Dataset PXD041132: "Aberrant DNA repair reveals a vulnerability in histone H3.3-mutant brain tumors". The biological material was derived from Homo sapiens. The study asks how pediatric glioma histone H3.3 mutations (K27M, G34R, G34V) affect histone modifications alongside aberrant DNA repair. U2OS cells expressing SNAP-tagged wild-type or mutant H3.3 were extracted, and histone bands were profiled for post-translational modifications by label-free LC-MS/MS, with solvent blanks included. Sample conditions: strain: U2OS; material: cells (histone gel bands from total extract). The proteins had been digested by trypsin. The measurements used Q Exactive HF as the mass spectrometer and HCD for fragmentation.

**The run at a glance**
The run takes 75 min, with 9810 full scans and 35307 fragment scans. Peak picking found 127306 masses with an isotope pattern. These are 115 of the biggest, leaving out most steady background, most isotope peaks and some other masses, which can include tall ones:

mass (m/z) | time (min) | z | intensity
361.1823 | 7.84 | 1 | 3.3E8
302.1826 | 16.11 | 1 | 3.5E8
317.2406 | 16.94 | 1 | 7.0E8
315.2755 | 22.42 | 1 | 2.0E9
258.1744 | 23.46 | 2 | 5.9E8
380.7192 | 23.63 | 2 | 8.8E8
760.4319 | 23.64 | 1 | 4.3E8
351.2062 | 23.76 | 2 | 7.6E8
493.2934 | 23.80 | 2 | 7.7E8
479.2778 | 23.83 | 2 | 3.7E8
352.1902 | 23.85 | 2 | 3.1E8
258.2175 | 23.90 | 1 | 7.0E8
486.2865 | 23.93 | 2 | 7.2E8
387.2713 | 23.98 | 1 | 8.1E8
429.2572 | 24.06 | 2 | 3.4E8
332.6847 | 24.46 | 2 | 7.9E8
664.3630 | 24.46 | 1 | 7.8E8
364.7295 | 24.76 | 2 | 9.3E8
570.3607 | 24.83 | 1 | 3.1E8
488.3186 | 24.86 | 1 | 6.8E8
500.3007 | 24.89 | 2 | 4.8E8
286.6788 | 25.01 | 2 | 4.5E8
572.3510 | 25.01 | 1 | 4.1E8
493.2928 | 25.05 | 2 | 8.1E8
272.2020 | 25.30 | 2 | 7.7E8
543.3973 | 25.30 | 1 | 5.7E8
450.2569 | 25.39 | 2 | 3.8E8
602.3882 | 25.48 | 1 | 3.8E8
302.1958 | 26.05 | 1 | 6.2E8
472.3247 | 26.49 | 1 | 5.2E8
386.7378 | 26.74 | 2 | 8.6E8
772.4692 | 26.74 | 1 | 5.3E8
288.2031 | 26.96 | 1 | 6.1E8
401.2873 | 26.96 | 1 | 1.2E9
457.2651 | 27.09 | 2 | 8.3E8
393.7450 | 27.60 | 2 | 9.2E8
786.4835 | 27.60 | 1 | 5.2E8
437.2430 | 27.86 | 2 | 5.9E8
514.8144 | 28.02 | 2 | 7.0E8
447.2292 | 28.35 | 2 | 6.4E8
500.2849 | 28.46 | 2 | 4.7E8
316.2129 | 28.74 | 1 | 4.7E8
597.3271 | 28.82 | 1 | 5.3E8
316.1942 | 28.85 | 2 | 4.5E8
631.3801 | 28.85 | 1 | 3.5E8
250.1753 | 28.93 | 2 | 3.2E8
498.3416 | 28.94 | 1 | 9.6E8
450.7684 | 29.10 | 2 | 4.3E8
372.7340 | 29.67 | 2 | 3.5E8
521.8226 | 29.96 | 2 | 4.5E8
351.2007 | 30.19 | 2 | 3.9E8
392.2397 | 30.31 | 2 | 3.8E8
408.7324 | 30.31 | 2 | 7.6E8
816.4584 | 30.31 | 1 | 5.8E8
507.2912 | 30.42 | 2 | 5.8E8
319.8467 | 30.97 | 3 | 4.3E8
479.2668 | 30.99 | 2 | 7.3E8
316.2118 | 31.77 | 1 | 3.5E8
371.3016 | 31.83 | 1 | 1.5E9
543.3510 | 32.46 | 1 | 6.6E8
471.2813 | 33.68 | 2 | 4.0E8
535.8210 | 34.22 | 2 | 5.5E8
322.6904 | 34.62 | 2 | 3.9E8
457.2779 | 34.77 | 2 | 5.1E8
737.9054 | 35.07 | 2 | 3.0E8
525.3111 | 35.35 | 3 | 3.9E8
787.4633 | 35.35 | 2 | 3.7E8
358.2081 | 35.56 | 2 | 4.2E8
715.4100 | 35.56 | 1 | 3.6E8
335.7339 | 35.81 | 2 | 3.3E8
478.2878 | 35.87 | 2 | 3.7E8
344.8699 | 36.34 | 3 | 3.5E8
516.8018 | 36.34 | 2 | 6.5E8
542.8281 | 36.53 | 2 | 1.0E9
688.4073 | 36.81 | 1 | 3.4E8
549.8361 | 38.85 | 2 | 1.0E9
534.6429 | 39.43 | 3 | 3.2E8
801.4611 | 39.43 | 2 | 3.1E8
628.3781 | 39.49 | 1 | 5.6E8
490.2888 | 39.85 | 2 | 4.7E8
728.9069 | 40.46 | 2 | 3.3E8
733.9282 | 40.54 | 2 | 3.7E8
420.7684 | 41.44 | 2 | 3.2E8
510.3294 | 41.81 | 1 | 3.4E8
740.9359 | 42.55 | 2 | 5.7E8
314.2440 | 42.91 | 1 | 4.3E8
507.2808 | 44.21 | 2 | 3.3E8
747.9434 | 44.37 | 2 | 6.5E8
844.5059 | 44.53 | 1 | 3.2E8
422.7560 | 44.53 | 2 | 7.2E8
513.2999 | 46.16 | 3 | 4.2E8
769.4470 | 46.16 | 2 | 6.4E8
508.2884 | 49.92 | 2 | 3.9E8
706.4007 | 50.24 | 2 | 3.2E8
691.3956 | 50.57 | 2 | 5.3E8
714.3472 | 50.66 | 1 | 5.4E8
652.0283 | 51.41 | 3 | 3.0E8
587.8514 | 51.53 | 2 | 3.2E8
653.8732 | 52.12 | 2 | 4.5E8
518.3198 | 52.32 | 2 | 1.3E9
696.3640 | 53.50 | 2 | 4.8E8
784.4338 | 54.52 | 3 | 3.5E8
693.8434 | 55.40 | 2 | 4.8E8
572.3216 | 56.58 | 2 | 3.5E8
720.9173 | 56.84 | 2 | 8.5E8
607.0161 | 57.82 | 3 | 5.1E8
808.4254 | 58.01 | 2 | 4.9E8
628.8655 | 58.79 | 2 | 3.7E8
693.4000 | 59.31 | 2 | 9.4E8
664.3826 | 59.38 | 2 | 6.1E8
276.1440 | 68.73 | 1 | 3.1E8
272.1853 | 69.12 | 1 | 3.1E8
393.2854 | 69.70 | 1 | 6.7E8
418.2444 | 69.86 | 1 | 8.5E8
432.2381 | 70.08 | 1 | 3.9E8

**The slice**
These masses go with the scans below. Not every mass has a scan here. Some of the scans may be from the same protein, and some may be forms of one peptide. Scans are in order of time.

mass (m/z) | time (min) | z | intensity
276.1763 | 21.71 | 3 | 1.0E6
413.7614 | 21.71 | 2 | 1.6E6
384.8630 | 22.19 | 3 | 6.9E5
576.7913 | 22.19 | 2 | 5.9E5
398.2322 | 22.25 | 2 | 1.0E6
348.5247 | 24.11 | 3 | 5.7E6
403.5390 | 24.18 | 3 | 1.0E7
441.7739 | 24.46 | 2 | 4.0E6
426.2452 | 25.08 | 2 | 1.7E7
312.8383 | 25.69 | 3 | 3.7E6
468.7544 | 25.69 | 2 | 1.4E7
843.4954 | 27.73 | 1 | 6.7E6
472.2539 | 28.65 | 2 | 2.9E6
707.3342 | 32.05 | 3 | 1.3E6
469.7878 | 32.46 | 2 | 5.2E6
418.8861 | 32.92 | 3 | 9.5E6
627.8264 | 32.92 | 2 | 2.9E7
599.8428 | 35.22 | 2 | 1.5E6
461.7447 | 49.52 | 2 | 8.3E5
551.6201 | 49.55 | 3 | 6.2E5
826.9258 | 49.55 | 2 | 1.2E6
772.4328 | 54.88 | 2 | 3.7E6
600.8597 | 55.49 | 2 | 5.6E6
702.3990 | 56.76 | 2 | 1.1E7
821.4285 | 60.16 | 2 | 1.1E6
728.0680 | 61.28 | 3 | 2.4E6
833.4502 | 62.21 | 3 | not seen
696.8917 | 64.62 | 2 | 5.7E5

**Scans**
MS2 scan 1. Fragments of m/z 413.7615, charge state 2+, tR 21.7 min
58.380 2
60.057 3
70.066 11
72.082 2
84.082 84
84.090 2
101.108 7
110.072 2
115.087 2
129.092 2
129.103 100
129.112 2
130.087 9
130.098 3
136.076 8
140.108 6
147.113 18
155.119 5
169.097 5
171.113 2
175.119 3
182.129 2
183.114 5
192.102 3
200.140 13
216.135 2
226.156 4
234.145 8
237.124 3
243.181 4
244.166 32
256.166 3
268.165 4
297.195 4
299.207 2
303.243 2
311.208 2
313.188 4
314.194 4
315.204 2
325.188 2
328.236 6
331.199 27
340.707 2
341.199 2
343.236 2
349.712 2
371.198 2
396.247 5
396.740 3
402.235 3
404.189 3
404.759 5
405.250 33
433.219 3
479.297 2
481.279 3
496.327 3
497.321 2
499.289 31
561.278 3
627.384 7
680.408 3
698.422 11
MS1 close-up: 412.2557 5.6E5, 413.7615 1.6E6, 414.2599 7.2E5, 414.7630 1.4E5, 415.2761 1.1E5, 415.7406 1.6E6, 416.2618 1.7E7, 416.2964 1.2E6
Putative peptide: KAKPAPSK 99%
Protein: Activator of 90 kDa heat shock protein ATPase homolog 1 (AHSA1, O95433)
Identified fragments:
  70.066 Imm-P
  84.082 Imm-K-NH3
  101.108 a1
  129.103 y1-H2O
  130.087 y1-NH3
  147.113 y1
  169.097 internal PA
  182.129 b2-H2O
  183.114 b2-NH3
  200.140 b2
  216.135 y2-H2O
  226.156 internal KP
  234.145 y2
  297.195 b6++
  311.208 b3-NH3
  313.188 y3-H2O
  314.194 y6++
  328.236 b3
  331.199 y3
  340.707 b7++
  341.199 y7-NH3++
  349.712 y7++
  402.235 y4
  404.759 parent-H2O++
  405.250 parent-NH3++
  479.297 b5-NH3
  481.279 y5-H2O
  496.327 b5
  499.289 y5
  627.384 y6
  680.408 b7
  698.422 y7

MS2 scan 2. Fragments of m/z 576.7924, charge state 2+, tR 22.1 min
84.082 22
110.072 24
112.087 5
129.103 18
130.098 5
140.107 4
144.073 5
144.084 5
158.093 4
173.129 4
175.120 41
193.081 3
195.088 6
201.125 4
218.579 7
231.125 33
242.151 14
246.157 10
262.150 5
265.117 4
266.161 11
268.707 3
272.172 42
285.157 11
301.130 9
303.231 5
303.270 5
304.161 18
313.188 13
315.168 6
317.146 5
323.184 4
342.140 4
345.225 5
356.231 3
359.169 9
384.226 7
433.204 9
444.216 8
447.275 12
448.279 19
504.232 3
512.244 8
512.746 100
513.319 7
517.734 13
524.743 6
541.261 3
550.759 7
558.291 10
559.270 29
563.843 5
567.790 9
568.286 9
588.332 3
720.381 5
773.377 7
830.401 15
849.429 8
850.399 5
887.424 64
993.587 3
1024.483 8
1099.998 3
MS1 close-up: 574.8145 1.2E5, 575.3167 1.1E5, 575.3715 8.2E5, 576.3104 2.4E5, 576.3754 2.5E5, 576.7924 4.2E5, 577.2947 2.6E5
Putative peptide: KHGGPKDEER 99%
Protein: Superoxide dismutase [Cu-Zn] (SOD1, P00441)
Identified fragments:
  84.082 Imm-K-NH3
  110.072 Imm-H
  112.087 Imm-R-NH3
  158.093 y1-NH3
  175.120 y1
  195.088 internal HG
  266.161 b2
  304.161 y2
  323.184 b3
  433.204 y3
  444.216 y8++
  504.232 y9-NH3++
  512.746 y9++
  567.790 parent-H2O++
  588.332 b6-NH3
  720.381 b7
  773.377 y6
  830.401 y7
  849.429 b8
  887.424 y8
  1024.483 y9

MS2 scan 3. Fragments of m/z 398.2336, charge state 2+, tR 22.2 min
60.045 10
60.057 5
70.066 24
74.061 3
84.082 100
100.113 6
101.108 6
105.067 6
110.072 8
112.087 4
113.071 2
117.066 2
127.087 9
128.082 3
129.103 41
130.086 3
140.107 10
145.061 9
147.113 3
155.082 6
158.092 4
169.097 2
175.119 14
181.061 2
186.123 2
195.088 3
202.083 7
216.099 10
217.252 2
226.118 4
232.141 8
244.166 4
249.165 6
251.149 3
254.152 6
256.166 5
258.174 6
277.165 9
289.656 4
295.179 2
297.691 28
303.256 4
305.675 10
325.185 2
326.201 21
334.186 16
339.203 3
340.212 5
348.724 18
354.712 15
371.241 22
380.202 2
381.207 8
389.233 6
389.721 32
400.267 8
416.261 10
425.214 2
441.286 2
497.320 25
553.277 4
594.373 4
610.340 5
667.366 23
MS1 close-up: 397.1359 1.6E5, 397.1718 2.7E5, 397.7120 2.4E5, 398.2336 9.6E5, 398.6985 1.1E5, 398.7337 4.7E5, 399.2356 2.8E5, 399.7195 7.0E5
Putative peptide: KGGHK[+56.0262]GR 90%
Protein: 28 kDa heat- and acid-stable phosphoprotein (PDAP1, Q13442)
Identified fragments:
  84.082 Imm-K-NH3
  101.108 a1
  110.072 Imm-H
  112.087 Imm-R-NH3
  158.092 y1-NH3
  169.097 b2-NH3
  175.119 y1
  186.123 b2
  226.118 b3-NH3
  232.141 y2
  277.165 y4++
  305.675 y5++
  334.186 y6++
  380.202 b4
  389.233 parent-H2O++
  389.721 parent-NH3++
  416.261 y3
  610.340 y5
  667.366 y6

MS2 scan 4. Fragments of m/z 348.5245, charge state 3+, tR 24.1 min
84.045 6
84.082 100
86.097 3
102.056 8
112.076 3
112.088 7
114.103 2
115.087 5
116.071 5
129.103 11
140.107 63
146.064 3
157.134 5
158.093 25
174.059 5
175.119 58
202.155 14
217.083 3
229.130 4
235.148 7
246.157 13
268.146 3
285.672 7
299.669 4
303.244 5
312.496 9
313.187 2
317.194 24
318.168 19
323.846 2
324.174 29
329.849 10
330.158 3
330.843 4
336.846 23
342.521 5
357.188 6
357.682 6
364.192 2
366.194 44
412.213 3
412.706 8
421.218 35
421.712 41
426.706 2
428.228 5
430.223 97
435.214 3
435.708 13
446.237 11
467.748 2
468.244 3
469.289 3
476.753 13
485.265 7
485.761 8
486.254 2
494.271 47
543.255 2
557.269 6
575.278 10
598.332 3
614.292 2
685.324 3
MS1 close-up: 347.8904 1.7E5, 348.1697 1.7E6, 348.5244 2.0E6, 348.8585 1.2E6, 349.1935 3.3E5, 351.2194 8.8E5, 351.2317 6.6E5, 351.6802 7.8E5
Putative peptide: K[+56.0262]QREEAAR 75%; else [+56.0262]-KQREEAAR 15%
Protein: 28 kDa heat- and acid-stable phosphoprotein (PDAP1, Q13442)
Identified fragments (best match):
  84.045 Imm-E-H2O
  102.056 Imm-E
  112.088 Imm-R-NH3
  157.134 a1
  158.093 y1-NH3
  175.119 y1
  229.130 y2-NH3
  235.148 b3++
  246.157 y2
  299.669 b4++
  313.187 b2
  317.194 y3
  342.521 parent-H2O+++
  357.188 y6-H2O++
  357.682 y6-NH3++
  364.192 b5++
  366.194 y6++
  421.218 y7-H2O++
  421.712 y7-NH3++
  428.228 y4-H2O
  430.223 y7++
  446.237 y4
  469.289 b3
  543.255 internal QREE
  557.269 y5-H2O
  575.278 y5
  598.332 b4

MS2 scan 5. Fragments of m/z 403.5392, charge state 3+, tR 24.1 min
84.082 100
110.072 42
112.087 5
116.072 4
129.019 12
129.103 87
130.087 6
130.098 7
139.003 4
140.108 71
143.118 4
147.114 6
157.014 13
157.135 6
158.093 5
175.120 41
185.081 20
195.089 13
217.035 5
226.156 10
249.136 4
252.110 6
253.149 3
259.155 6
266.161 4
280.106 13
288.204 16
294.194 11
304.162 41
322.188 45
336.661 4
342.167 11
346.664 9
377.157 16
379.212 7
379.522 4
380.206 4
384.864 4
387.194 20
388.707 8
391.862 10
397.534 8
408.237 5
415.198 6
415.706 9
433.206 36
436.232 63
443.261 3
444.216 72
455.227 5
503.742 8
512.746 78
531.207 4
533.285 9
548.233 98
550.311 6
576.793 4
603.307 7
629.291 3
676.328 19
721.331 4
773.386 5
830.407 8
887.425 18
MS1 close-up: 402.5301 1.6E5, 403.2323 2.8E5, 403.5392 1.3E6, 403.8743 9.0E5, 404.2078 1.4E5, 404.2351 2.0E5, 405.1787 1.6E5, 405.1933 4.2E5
Compared with scan 2, this peptide measures about 56.03 Da heavier. Recurring here: scan 2's y1, y2, y3, y6, y7, y8, y8++ and y9++. Moved by the same mass: scan 2's b2 to 322.188, b3 to 379.212.
Putative peptide: K[+56.0262]HGGPKDEER 75%; else [+56.0262]-KHGGPKDEER 10%
Protein: Superoxide dismutase [Cu-Zn] (SOD1, P00441)
Identified fragments (best match):
  84.082 Imm-K-NH3
  110.072 Imm-H
  112.087 Imm-R-NH3
  157.135 a1
  158.093 y1-NH3
  175.120 y1
  195.089 internal HG
  226.156 internal PK
  252.110 internal HGG
  294.194 a2
  304.162 y2
  322.188 b2
  342.167 y9+++
  379.212 b3
  387.194 y6++
  388.707 b7++
  397.534 parent-H2O+++
  408.237 a4
  415.198 y3-H2O
  415.706 y7++
  433.206 y3
  436.232 b4
  444.216 y8++
  503.742 y9-H2O++
  512.746 y9++
  531.207 y4-NH3
  533.285 b5
  548.233 y4
  676.328 y5
  773.386 y6
  830.407 y7
  887.425 y8

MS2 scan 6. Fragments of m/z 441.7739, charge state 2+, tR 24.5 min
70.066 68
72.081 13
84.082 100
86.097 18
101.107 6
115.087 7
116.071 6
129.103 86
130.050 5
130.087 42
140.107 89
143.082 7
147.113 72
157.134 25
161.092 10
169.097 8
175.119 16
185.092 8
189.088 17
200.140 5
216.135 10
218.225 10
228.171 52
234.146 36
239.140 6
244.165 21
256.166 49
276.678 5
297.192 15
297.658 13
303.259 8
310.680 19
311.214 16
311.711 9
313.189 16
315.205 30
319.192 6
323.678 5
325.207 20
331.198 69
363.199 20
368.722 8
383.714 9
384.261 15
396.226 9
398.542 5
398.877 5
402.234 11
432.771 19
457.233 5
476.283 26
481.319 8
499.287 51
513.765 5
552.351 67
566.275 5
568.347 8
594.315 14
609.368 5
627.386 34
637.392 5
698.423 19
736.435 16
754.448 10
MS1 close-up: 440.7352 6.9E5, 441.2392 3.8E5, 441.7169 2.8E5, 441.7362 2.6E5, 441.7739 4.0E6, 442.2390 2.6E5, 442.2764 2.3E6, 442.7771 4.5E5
Against scan 1, this peptide measures about 56.02 Da heavier. Shared peaks include that scan's y1, y2, y3, y4, y5, y6 and y7. Moved by the same mass, divided by the ion's charge: that scan's b2 to 256.166, b3 to 384.261, b5 to 552.351, b6++ to 325.207, b7 to 736.435.
Putative peptide: K[+56.0262]AKPAPSK 55%; else [+56.0262]-KAKPAPSK 30%
Protein: Activator of 90 kDa heat shock protein ATPase homolog 1 (AHSA1, O95433)
Identified fragments (best match):
  70.066 Imm-P
  84.082 Imm-K-NH3
  101.107 Imm-K
  129.103 y1-H2O
  130.087 y1-NH3
  147.113 y1
  157.134 a1
  169.097 internal PA
  185.092 internal PS
  200.140 internal AK
  216.135 y2-H2O
  228.171 a2
  234.146 y2
  239.140 b2-NH3
  256.166 b2
  276.678 b5++
  297.192 internal AKP
  313.189 y3-H2O
  325.207 b6++
  331.198 y3
  368.722 b7++
  384.261 b3
  402.234 y4
  432.771 parent-H2O++
  481.319 b4
  499.287 y5
  552.351 b5
  609.368 y6-H2O
  627.386 y6
  698.423 y7
  736.435 b7

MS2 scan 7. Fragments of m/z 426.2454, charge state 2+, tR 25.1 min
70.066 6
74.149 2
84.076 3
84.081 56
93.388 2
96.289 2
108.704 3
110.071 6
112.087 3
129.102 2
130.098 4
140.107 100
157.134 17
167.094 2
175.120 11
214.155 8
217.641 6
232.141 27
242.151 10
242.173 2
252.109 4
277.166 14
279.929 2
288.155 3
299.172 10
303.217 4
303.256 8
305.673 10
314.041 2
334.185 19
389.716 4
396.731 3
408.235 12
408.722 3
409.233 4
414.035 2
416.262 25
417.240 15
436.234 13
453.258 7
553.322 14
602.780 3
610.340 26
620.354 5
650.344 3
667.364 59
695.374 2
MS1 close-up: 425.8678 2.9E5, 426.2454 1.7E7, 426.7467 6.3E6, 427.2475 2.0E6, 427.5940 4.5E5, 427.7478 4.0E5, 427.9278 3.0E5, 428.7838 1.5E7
Putative peptide: K[+56.0262]GGHK[+56.0262]GR 50%; else [+56.0262]-KGGHK[+56.0262]GR 40%
Protein: 28 kDa heat- and acid-stable phosphoprotein (PDAP1, Q13442)
Identified fragments (best match):
  110.071 Imm-H
  112.087 Imm-R-NH3
  157.134 a1
  175.120 y1
  214.155 a2
  232.141 y2
  242.151 b2
  252.109 internal GGH
  277.166 y4++
  299.172 b3
  305.673 y5++
  334.185 y6++
  408.235 a4
  416.262 y3
  417.240 parent-H2O++
  436.234 b4
  553.322 y4
  610.340 y5
  620.354 b5
  650.344 y6-NH3
  667.364 y6

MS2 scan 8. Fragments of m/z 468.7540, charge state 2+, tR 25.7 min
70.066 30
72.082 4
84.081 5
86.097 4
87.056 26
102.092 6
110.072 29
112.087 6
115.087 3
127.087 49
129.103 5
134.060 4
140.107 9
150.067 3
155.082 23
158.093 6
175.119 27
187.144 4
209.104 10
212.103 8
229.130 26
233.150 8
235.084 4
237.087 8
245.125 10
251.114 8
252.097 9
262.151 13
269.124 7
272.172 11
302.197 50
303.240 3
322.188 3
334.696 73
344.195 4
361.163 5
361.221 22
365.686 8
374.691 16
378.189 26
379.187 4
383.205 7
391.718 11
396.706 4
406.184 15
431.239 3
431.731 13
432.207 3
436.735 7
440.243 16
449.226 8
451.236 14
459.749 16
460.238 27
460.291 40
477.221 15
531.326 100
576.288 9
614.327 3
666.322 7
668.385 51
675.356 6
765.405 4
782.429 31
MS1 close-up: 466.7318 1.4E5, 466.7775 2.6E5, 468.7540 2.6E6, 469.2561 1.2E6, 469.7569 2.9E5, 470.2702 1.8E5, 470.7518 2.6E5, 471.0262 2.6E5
Putative peptide: GPNHAVVSR 99%
Protein: Serotransferrin (TF, Q29443, Bos taurus), a common contaminant
Identified fragments:
  70.066 Imm-P
  72.082 Imm-V
  87.056 Imm-N
  110.072 Imm-H
  112.087 Imm-R-NH3
  127.087 a2
  155.082 b2
  158.093 y1-NH3
  175.119 y1
  209.104 internal HA
  212.103 internal PN
  245.125 y2-NH3
  251.114 b3-H2O
  252.097 b3-NH3
  262.151 y2
  269.124 b3
  334.696 y6++
  344.195 y3-NH3
  361.221 y3
  378.189 a4
  383.205 y7-NH3++
  391.718 y7++
  406.184 b4
  431.239 y8-H2O++
  431.731 y8-NH3++
  440.243 y8++
  449.226 a5
  459.749 parent-H2O++
  460.238 parent-NH3++
  460.291 y4
  477.221 b5
  531.326 y5
  576.288 b6
  668.385 y6
  675.356 b7
  765.405 y7-NH3
  782.429 y7

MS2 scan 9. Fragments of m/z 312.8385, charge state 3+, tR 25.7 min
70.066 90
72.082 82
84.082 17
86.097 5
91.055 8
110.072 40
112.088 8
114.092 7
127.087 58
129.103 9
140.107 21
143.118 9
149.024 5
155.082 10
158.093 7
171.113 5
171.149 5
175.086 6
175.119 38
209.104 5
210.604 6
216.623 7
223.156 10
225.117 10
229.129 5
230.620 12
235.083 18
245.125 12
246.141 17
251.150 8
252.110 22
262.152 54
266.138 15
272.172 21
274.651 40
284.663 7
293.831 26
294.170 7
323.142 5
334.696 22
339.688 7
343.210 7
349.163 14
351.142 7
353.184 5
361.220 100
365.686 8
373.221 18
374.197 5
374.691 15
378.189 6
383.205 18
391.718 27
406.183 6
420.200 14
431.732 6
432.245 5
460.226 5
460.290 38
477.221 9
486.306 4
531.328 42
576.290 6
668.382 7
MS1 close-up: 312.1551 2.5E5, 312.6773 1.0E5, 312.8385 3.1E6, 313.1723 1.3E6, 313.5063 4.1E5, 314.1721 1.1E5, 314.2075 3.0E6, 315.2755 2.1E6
The same neutral mass as scan 8, at another charge and at about the same time. The peaks in common include that scan's y1, y2, y3, y4, y5, y6, y6++ and y7++.
Putative peptide: GPNHAVVSR 99%
Protein: Serotransferrin (TF, Q29443, Bos taurus), a common contaminant
Identified fragments:
  70.066 Imm-P
  72.082 Imm-V
  110.072 Imm-H
  112.088 Imm-R-NH3
  127.087 a2
  143.118 internal AV-CO
  155.082 b2
  158.093 y1-NH3
  171.113 internal AV
  175.119 y1
  209.104 internal HA
  245.125 y2-NH3
  252.110 internal NH
  262.152 y2
  293.831 y8+++
  334.696 y6++
  343.210 y3-H2O
  349.163 internal PNH
  361.220 y3
  378.189 a4
  383.205 y7-NH3++
  391.718 y7++
  406.183 b4
  420.200 internal PNHA
  431.732 y8-NH3++
  460.290 y4
  477.221 b5
  531.328 y5
  576.290 b6
  668.382 y6

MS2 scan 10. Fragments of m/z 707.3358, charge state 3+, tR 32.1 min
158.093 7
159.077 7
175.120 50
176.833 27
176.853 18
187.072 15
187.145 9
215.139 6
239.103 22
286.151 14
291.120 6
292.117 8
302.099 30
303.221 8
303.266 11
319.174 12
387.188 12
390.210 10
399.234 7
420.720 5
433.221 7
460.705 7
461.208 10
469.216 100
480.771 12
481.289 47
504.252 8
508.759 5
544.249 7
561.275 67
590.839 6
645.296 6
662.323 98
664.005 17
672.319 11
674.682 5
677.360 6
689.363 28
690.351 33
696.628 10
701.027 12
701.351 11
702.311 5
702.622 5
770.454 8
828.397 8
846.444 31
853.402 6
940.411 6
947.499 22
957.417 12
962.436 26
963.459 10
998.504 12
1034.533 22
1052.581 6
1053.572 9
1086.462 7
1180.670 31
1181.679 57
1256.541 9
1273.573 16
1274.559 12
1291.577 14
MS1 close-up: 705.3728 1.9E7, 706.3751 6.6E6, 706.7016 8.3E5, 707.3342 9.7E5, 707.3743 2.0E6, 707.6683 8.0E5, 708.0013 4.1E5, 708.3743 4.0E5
Putative peptide: ADDLGKGGNEESTK[+56.0262]TGNAGSR 90%
Protein: Superoxide dismutase [Cu-Zn] (SOD1, P00441)
Identified fragments:
  158.093 y1-NH3
  159.077 a2
  175.120 y1
  187.072 b2
  302.099 b3
  319.174 y3
  390.210 y4
  504.252 y5
  508.759 y10-H2O++
  544.249 y6-NH3
  561.275 y6
  645.296 y7-NH3
  662.323 y7
  828.397 b9
  846.444 y8
  853.402 y17++
  940.411 b10-NH3
  947.499 y9
  957.417 b10
  1034.533 y10
  1086.462 b11
  1256.541 b13-H2O
  1274.559 b13

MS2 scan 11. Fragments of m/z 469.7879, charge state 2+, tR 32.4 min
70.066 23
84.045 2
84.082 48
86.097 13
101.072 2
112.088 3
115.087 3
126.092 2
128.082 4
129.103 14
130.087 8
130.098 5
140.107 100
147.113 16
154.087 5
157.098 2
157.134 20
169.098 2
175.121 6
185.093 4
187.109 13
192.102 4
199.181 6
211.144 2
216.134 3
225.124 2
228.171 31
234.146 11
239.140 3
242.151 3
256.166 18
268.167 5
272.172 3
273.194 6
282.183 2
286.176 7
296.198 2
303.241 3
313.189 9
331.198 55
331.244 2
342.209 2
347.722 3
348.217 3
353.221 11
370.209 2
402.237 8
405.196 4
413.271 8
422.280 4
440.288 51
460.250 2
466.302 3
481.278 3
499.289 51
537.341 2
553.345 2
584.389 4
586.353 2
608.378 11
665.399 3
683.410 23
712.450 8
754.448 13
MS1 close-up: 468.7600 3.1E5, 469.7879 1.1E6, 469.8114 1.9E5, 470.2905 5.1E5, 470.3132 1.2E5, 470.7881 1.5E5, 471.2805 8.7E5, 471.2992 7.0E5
Against scan 1, this peptide measures about 112.05 Da heavier. The peaks in common include scan 1's y1, y2, y3, y4 and y5. Shifted by that mass, divided by the ion's charge: scan 1's b3 to 440.288, b5 to 608.378, b6++ to 353.221.
Putative peptide: K[+56.0262]AK[+56.0262]PAPSK 70%; else [+56.0262]-KAK[+56.0262]PAPSK 20%
Protein: Activator of 90 kDa heat shock protein ATPase homolog 1 (AHSA1, O95433)
Identified fragments (best match):
  70.066 Imm-P
  84.082 Imm-K-NH3
  129.103 y1-H2O
  130.087 y1-NH3
  147.113 y1
  157.098 internal PS-CO
  157.134 a1
  169.098 internal PA
  185.093 internal PS
  216.134 y2-H2O
  228.171 a2
  234.146 y2
  239.140 b2-NH3
  256.166 b2
  282.183 internal K[+56.0262]P
  313.189 y3-H2O
  331.198 y3
  342.209 y6++
  353.221 b6++
  402.237 y4
  422.280 b3-H2O
  440.288 b3
  481.278 y5-H2O
  499.289 y5
  537.341 b4
  608.378 b5
  665.399 y6-H2O
  683.410 y6
  754.448 y7

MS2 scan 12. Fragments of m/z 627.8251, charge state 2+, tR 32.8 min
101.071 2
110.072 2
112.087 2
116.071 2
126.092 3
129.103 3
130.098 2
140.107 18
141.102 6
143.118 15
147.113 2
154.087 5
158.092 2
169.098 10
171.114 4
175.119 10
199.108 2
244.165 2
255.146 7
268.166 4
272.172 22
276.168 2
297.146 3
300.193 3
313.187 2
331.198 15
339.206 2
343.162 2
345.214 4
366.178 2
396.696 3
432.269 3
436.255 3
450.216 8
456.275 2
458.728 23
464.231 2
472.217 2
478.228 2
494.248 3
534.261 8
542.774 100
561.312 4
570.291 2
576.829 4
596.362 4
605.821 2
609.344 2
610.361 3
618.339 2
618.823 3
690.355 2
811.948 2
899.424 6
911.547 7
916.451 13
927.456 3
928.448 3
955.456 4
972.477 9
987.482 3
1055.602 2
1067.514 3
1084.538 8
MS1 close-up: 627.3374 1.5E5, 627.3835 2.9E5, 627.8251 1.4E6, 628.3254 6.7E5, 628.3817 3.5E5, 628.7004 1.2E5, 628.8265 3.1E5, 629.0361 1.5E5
Putative peptide: GIPAPEEERTR 99%
Protein: Activator of 90 kDa heat shock protein ATPase homolog 1 (AHSA1, O95433)
Identified fragments:
  112.087 Imm-R-NH3
  141.102 internal PA-CO
  143.118 a2
  158.092 y1-NH3
  169.098 internal PA
  171.114 b2
  175.119 y1
  268.166 b3
  276.168 y2
  339.206 b4
  432.269 y3
  436.255 b5
  450.216 y7-NH3++
  458.728 y7++
  494.248 y8++
  534.261 y9-NH3++
  542.774 y9++
  561.312 y4
  618.823 parent-H2O++
  690.355 y5
  899.424 y7-NH3
  916.451 y7
  987.482 y8
  1067.514 y9-NH3
  1084.538 y9

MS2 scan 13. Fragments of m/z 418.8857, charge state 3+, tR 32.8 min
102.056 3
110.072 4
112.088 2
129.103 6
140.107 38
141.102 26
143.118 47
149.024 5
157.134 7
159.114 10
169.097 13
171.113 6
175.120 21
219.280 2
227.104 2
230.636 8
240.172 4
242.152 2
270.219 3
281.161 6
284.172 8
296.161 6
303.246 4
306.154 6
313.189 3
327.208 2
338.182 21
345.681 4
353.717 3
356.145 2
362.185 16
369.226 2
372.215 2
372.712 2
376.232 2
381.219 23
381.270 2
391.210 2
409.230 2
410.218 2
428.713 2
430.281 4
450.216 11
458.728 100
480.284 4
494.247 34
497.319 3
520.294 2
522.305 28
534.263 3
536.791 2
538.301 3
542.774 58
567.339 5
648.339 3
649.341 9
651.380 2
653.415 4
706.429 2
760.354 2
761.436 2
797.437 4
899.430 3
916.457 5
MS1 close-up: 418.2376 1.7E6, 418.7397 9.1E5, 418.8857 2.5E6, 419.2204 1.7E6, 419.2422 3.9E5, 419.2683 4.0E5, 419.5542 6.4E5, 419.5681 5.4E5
The same neutral mass as scan 12, at another charge and at about the same time. Shared peaks include that scan's b2, y1, y7, y7++, y8++ and y9++.
Putative peptide: GIPAPEEERTR 99%
Protein: Activator of 90 kDa heat shock protein ATPase homolog 1 (AHSA1, O95433)
Identified fragments:
  102.056 Imm-E
  112.088 Imm-R-NH3
  141.102 internal PA-CO
  143.118 a2
  169.097 internal PA
  171.113 b2
  175.120 y1
  227.104 internal PE
  240.172 a3
  281.161 y4++
  345.681 y5++
  356.145 internal PEE
  362.185 y9+++
  450.216 y7-NH3++
  458.728 y7++
  494.247 y8++
  534.263 y9-NH3++
  542.774 y9++
  899.430 y7-NH3
  916.457 y7

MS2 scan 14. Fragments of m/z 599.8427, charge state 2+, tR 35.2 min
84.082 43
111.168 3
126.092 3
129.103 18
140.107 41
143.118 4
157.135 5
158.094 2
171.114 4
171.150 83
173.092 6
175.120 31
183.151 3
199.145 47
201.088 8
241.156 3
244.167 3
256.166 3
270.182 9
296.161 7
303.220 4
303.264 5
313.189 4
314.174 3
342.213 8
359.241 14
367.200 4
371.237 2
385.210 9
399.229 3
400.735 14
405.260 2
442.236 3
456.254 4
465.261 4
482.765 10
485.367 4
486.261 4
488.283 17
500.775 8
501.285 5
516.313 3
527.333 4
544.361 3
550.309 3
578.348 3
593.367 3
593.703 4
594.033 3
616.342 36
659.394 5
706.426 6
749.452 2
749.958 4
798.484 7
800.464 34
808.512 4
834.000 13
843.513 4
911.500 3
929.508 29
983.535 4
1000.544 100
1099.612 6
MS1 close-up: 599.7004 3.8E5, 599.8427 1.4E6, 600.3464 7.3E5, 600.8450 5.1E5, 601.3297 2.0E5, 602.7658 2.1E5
Putative peptide: VVAEK[+56.0262]QEK[+56.0262]R 90%
Protein: Putative RNA-binding protein Luc7-like 2 (LUC7L2, Q9Y383)
Identified fragments:
  143.118 internal VA-CO
  158.094 y1-NH3
  171.114 internal VA
  171.150 a2
  173.092 internal AE-CO
  175.120 y1
  199.145 b2
  201.088 internal AE
  270.182 b3
  296.161 internal EK[+56.0262]-H2O
  313.189 internal K[+56.0262]Q
  314.174 internal EK[+56.0262]
  342.213 y2-NH3
  359.241 y2
  367.200 internal AEK[+56.0262]-H2O
  385.210 internal AEK[+56.0262]
  399.229 b4
  400.735 y5++
  456.254 y6-H2O++
  465.261 y6++
  488.283 y3
  500.775 y7++
  550.309 y8++
  616.342 y4
  800.464 y5
  911.500 y6-H2O
  929.508 y6
  1000.544 y7
  1099.612 y8

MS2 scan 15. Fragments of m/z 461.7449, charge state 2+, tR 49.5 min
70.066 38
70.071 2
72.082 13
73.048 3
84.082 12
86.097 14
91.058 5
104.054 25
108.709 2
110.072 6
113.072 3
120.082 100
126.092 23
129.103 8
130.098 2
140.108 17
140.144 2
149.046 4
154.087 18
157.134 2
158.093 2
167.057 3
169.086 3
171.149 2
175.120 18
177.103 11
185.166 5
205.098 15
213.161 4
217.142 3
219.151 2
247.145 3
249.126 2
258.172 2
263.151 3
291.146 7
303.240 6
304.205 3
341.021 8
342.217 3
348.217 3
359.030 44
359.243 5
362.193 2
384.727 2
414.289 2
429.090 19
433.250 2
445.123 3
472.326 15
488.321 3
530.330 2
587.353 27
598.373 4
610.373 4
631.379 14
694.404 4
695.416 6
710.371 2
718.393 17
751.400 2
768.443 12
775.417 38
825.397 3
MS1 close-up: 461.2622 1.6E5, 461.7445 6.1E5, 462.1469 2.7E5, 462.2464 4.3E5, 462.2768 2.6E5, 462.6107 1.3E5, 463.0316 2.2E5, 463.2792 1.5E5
Putative peptide: FGMDLK[+56.0262]R 90%
Protein: Large ribosomal subunit protein bL28m (MRPL28, Q13084)
Identified fragments:
  86.097 Imm-L/I
  104.054 Imm-M
  120.082 Imm-F
  158.093 y1-NH3
  175.120 y1
  177.103 a2
  205.098 b2
  342.217 y2-NH3
  359.243 y2
  472.326 y3
  587.353 y4
  718.393 y5
  775.417 y6

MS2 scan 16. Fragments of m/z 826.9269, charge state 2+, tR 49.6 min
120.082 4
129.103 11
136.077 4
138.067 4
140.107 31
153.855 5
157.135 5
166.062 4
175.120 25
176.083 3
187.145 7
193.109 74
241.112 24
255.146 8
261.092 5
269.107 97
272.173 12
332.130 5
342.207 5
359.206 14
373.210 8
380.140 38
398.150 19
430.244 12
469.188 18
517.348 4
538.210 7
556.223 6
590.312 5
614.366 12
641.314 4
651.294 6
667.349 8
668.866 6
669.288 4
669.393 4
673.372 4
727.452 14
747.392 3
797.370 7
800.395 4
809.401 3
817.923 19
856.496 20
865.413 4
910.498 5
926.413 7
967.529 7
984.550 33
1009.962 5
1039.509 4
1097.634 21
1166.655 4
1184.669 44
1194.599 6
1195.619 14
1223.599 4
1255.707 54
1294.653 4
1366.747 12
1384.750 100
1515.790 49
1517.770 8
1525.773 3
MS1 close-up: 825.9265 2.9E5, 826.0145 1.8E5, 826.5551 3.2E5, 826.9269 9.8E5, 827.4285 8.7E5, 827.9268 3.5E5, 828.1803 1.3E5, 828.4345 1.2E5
Putative peptide: HMEASLQELK[+56.0262]ASPR 90%
Protein: Insulin-like growth factor-binding protein 5 (IGFBP5, P24593)
Identified fragments:
  175.120 y1
  241.112 a2
  255.146 y2-NH3
  261.092 internal ME
  269.107 b2
  272.173 y2
  332.130 internal MEA
  359.206 y3
  380.140 b3-H2O
  398.150 b3
  430.244 y4
  469.188 b4
  538.210 b5-H2O
  556.223 b5
  614.366 y5
  651.294 b6-H2O
  727.452 y6
  797.370 b7
  817.923 parent-H2O++
  856.496 y7
  926.413 b8
  967.529 y8-NH3
  984.550 y8
  1097.634 y9
  1166.655 y10-H2O
  1184.669 y10
  1255.707 y11
  1294.653 b11
  1366.747 y12-H2O
  1384.750 y12
  1515.790 y13

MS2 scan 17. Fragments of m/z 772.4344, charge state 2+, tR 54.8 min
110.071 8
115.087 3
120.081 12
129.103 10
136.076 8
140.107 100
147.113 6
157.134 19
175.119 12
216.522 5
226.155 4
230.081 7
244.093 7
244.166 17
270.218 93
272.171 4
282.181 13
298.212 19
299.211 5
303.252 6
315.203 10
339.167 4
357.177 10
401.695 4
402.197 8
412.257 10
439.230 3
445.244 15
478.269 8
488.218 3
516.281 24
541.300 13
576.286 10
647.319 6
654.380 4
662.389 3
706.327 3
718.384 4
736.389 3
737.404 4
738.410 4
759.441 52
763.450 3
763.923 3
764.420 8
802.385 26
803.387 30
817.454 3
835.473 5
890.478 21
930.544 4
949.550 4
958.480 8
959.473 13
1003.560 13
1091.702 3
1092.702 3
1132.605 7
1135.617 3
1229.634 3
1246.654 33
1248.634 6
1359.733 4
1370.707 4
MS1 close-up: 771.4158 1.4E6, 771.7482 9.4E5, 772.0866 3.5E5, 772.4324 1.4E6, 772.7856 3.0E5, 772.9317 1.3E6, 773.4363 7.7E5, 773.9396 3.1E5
Putative peptide: K[+56.0262]INELMPK[+56.0262]YAPK 90%
Protein: Mesencephalic astrocyte-derived neurotrophic factor (MANF, P55145)
Identified fragments:
  129.103 y1-H2O
  136.076 Imm-Y
  147.113 y1
  157.134 a1
  226.155 y2-H2O
  244.093 internal NE
  244.166 y2
  270.218 a2
  282.181 internal PK[+56.0262]
  298.212 b2
  315.203 y3
  339.167 internal INE-H2O
  357.177 internal INE
  412.257 b3
  445.244 internal PK[+56.0262]Y
  478.269 y4
  488.218 internal NELM
  516.281 internal PK[+56.0262]YA
  541.300 b4
  576.286 internal MPK[+56.0262]Y
  654.380 b5
  662.389 y5
  759.441 y6
  763.923 parent-NH3++
  890.478 y7
  1003.560 y8
  1132.605 y9
  1229.634 y10-NH3
  1246.654 y10
  1359.733 y11

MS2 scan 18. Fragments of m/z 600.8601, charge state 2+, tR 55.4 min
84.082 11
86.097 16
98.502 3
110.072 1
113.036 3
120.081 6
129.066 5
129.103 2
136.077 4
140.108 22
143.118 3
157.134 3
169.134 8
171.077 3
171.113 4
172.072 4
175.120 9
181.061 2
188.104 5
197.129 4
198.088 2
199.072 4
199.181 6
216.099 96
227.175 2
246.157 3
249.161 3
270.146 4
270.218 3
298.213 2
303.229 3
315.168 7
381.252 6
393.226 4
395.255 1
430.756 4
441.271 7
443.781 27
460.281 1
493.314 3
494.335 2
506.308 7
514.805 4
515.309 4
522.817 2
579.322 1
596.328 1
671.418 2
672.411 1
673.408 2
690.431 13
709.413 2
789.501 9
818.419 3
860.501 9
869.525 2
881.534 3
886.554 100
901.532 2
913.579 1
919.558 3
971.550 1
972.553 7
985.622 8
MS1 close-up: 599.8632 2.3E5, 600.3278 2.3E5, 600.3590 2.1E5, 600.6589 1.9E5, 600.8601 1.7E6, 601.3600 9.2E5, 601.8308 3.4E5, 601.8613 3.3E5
Putative peptide: TNVPVK[+56.0262]LFAR 90%
Protein: RNA-binding protein Raly (RALY, Q9UKM9)
Identified fragments:
  86.097 Imm-L/I
  120.081 Imm-F
  169.134 internal VP-CO
  175.120 y1
  188.104 a2
  197.129 internal VP
  198.088 b2-H2O
  199.072 b2-NH3
  216.099 b2
  246.157 y2
  270.218 internal K[+56.0262]L-CO
  298.213 internal K[+56.0262]L
  315.168 b3
  381.252 internal PVK[+56.0262]
  393.226 y3
  395.255 y6++
  443.781 y7++
  493.314 y8++
  494.335 internal PVK[+56.0262]L
  506.308 y4
  673.408 y5-NH3
  690.431 y5
  789.501 y6
  869.525 y7-NH3
  886.554 y7
  985.622 y8

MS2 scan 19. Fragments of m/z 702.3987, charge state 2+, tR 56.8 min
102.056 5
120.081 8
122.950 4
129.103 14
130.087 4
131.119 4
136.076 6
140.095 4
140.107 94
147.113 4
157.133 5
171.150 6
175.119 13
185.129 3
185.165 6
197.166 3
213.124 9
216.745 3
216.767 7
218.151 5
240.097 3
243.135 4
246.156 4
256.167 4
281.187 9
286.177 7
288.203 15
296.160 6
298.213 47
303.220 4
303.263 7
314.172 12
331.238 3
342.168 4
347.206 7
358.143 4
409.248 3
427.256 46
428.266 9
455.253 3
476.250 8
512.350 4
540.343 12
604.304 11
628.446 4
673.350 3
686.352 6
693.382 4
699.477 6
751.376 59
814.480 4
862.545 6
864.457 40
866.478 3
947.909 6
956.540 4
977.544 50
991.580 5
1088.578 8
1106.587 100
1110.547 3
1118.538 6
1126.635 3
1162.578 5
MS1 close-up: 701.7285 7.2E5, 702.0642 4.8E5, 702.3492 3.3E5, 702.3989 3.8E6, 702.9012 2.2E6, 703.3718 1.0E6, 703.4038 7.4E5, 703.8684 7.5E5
Putative peptide: LK[+56.0262]ELIFQETAR 90%
Protein: Mitogen-activated protein kinase 3 (MAPK3, P27361)
Identified fragments:
  102.056 Imm-E
  120.081 Imm-F
  175.119 y1
  243.135 internal EL
  246.156 y2
  281.187 b2-NH3
  286.177 internal K[+56.0262]E-CO
  296.160 internal K[+56.0262]E-H2O
  298.213 b2
  314.172 internal K[+56.0262]E
  347.206 y3
  409.248 b3-H2O
  427.256 b3
  476.250 y4
  540.343 b4
  604.304 y5
  751.376 y6
  864.457 y7
  977.544 y8
  1088.578 y9-H2O
  1106.587 y9

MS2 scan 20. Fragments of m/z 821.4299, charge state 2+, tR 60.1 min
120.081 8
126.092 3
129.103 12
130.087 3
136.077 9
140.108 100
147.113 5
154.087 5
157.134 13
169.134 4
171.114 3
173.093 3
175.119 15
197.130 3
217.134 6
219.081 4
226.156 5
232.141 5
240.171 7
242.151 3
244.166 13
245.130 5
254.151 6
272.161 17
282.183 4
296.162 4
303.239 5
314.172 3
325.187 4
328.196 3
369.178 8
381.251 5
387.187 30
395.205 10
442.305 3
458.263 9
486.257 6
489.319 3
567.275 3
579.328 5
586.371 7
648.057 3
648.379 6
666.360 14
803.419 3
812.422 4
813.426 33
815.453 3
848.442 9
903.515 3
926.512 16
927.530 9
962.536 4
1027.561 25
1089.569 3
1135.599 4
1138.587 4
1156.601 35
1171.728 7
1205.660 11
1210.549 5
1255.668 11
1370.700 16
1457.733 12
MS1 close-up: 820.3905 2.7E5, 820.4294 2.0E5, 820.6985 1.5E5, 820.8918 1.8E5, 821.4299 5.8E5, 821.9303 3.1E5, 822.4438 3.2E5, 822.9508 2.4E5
Putative peptide: K[+56.0262]SDVETIFSK[+56.0262]YGR 90%
Protein: RNA-binding protein Raly (RALY, Q9UKM9)
Identified fragments:
  120.081 Imm-F
  136.077 Imm-Y
  157.134 a1
  175.119 y1
  232.141 y2
  244.166 a2
  254.151 b2-H2O
  272.161 b2
  369.178 b3-H2O
  387.187 b3
  395.205 y3
  458.263 a4
  486.257 b4
  579.328 y4
  666.360 y5
  812.422 parent-H2O++
  813.426 y6
  926.512 y7
  1027.561 y8
  1138.587 y9-H2O
  1156.601 y9
  1255.668 y10
  1370.700 y11
  1457.733 y12

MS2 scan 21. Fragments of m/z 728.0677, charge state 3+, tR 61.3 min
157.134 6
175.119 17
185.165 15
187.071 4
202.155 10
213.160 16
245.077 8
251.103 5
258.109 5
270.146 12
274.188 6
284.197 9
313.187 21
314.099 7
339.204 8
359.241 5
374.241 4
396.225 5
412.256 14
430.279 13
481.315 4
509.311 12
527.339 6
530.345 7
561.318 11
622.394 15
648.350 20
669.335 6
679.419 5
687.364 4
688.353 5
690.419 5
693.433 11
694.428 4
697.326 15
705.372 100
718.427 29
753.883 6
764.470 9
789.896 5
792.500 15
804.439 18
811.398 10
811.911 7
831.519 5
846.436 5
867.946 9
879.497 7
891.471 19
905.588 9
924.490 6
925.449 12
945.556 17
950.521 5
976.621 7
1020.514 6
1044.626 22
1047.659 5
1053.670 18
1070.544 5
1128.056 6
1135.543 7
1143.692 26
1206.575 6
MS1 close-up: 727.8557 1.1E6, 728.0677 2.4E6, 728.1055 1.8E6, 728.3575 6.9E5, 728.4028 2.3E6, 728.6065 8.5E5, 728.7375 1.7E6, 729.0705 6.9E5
Putative peptide: IVAPGK[+56.0262]GILAADESVGSMAK[+56.0262]R 90%
Protein: Fructose-bisphosphate aldolase C (ALDOC, P09972)
Identified fragments:
  175.119 y1
  185.165 a2
  187.071 internal AD
  213.160 b2
  245.077 internal DE
  258.109 internal AAD
  284.197 b3
  339.204 internal PGK[+56.0262]
  359.241 y2
  396.225 internal PGK[+56.0262]G
  412.256 internal GK[+56.0262]GI
  430.279 y3
  509.311 internal PGK[+56.0262]GI
  561.318 y4
  622.394 b6
  648.350 y5
  679.419 b7
  687.364 y6-H2O
  688.353 y6-NH3
  705.372 y6
  792.500 b8
  804.439 y7
  891.471 y8
  905.588 b9
  976.621 b10
  1020.514 y9
  1047.659 b11
  1135.543 y10
  1206.575 y11

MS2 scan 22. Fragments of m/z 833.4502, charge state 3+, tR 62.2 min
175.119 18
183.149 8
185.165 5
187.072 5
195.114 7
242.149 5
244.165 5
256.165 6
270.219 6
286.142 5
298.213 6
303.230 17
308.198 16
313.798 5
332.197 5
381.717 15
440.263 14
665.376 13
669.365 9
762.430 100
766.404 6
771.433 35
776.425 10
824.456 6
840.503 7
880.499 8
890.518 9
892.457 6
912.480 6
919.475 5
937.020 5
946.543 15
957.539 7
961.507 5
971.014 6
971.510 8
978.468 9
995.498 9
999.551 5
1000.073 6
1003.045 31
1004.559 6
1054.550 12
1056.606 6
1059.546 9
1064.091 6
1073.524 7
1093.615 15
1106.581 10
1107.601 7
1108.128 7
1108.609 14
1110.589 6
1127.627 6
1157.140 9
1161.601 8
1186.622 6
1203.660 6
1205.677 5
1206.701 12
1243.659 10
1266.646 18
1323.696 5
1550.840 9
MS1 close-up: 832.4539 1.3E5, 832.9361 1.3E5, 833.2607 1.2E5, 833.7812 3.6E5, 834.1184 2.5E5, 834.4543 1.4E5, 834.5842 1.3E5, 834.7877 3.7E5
Putative peptide: GEPPLPEEDLSKLFK[+56.0262]PPQPPAR 40%
Protein: Eukaryotic translation initiation factor 3 subunit H (EIF3H, O15372), if the peptide is right
Identified fragments:
  175.119 y1
  187.072 b2
  308.198 internal PPL
  381.717 y7++
  440.263 y4
  665.376 y6
  762.430 y7
  771.433 y20+++
  946.543 y8
  1003.045 y17++
  1093.615 y9
  1206.701 y10

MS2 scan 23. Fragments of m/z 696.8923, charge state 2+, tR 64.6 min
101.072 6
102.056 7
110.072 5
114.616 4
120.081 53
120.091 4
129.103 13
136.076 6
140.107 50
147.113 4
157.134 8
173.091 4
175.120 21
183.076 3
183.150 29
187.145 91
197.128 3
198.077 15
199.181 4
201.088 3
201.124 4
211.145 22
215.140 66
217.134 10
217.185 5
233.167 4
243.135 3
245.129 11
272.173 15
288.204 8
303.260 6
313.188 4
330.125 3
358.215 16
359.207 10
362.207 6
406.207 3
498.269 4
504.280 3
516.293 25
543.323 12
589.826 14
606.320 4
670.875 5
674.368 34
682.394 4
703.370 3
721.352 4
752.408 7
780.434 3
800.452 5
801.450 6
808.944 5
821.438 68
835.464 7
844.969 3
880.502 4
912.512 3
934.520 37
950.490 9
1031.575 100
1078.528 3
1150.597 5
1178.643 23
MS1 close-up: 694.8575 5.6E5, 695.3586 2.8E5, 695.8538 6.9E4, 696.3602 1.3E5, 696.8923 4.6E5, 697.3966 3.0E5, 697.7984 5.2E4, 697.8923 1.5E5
Putative peptide: TIFPLFMK[+56.0262]SPR 90%
Protein: Beta-catenin-like protein 1 (CTNNBL1, Q8WYA6)
Identified fragments:
  120.081 Imm-F
  175.120 y1
  183.150 internal PL-CO
  187.145 a2
  197.128 b2-H2O
  211.145 internal PL
  215.140 b2
  217.134 internal FP-CO
  245.129 internal FP
  272.173 y2
  358.215 internal IFP
  359.207 y3
  362.207 b3
  516.293 y8++
  543.323 y4
  589.826 y9++
  674.368 y5
  821.438 y6
  934.520 y7
  1031.575 y8
  1178.643 y9

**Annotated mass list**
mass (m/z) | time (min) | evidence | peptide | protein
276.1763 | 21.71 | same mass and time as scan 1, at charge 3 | KAKPAPSK | AHSA1
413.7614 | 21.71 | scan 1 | KAKPAPSK | AHSA1
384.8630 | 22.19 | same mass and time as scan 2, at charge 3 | KHGGPKDEER | SOD1
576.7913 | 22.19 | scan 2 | KHGGPKDEER | SOD1
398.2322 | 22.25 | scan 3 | KGGHK[+56.0262]GR | PDAP1
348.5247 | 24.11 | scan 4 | K[+56.0262]QREEAAR (site uncertain) | PDAP1
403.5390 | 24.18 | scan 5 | K[+56.0262]HGGPKDEER (site uncertain) | SOD1
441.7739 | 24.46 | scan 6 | K[+56.0262]AKPAPSK (site uncertain) | AHSA1
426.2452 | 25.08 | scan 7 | K[+56.0262]GGHK[+56.0262]GR (site uncertain) | PDAP1
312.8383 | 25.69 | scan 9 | GPNHAVVSR | TF of Bos taurus, a contaminant
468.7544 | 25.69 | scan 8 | GPNHAVVSR | TF of Bos taurus, a contaminant
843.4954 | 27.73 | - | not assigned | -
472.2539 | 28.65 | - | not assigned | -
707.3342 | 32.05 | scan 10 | ADDLGKGGNEESTK[+56.0262]TGNAGSR | SOD1
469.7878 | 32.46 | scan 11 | K[+56.0262]AK[+56.0262]PAPSK (site uncertain) | AHSA1
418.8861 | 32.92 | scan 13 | GIPAPEEERTR | AHSA1
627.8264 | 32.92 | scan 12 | GIPAPEEERTR | AHSA1
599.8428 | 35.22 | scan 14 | VVAEK[+56.0262]QEK[+56.0262]R | LUC7L2
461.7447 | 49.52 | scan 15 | FGMDLK[+56.0262]R | MRPL28
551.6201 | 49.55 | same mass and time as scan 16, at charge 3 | HMEASLQELK[+56.0262]ASPR | IGFBP5
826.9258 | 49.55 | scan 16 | HMEASLQELK[+56.0262]ASPR | IGFBP5
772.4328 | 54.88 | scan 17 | K[+56.0262]INELMPK[+56.0262]YAPK | MANF
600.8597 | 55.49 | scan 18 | TNVPVK[+56.0262]LFAR | RALY
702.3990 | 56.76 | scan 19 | LK[+56.0262]ELIFQETAR | MAPK3
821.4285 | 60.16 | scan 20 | K[+56.0262]SDVETIFSK[+56.0262]YGR | RALY
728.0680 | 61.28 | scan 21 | IVAPGK[+56.0262]GILAADESVGSMAK[+56.0262]R | ALDOC
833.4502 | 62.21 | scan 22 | GEPPLPEEDLSKLFK[+56.0262]PPQPPAR (only a guess) | EIF3H, if the peptide is right
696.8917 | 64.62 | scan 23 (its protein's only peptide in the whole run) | TIFPLFMK[+56.0262]SPR | CTNNBL1 (rests on one peptide)

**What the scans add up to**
- Scans 1, 6, 11, 12 and 13: 2 peptides of Activator of 90 kDa heat shock protein ATPase homolog 1 (AHSA1, O95433). These scans cover residues 187-194 and 306-316 of its 338 residues.
- Scans 2, 5 and 10: 2 peptides of Superoxide dismutase [Cu-Zn] (SOD1, P00441). These scans cover residues 71-80 and 124-144 of its 154 residues.
- Scans 3, 4 and 7: 2 peptides of 28 kDa heat- and acid-stable phosphoprotein (PDAP1, Q13442). These scans cover residues 7-13 and 148-155 of its 181 residues.
- Scans 18 and 20: 2 peptides of RNA-binding protein Raly (RALY, Q9UKM9). These scans cover residues 35-47 and 160-169 of its 306 residues.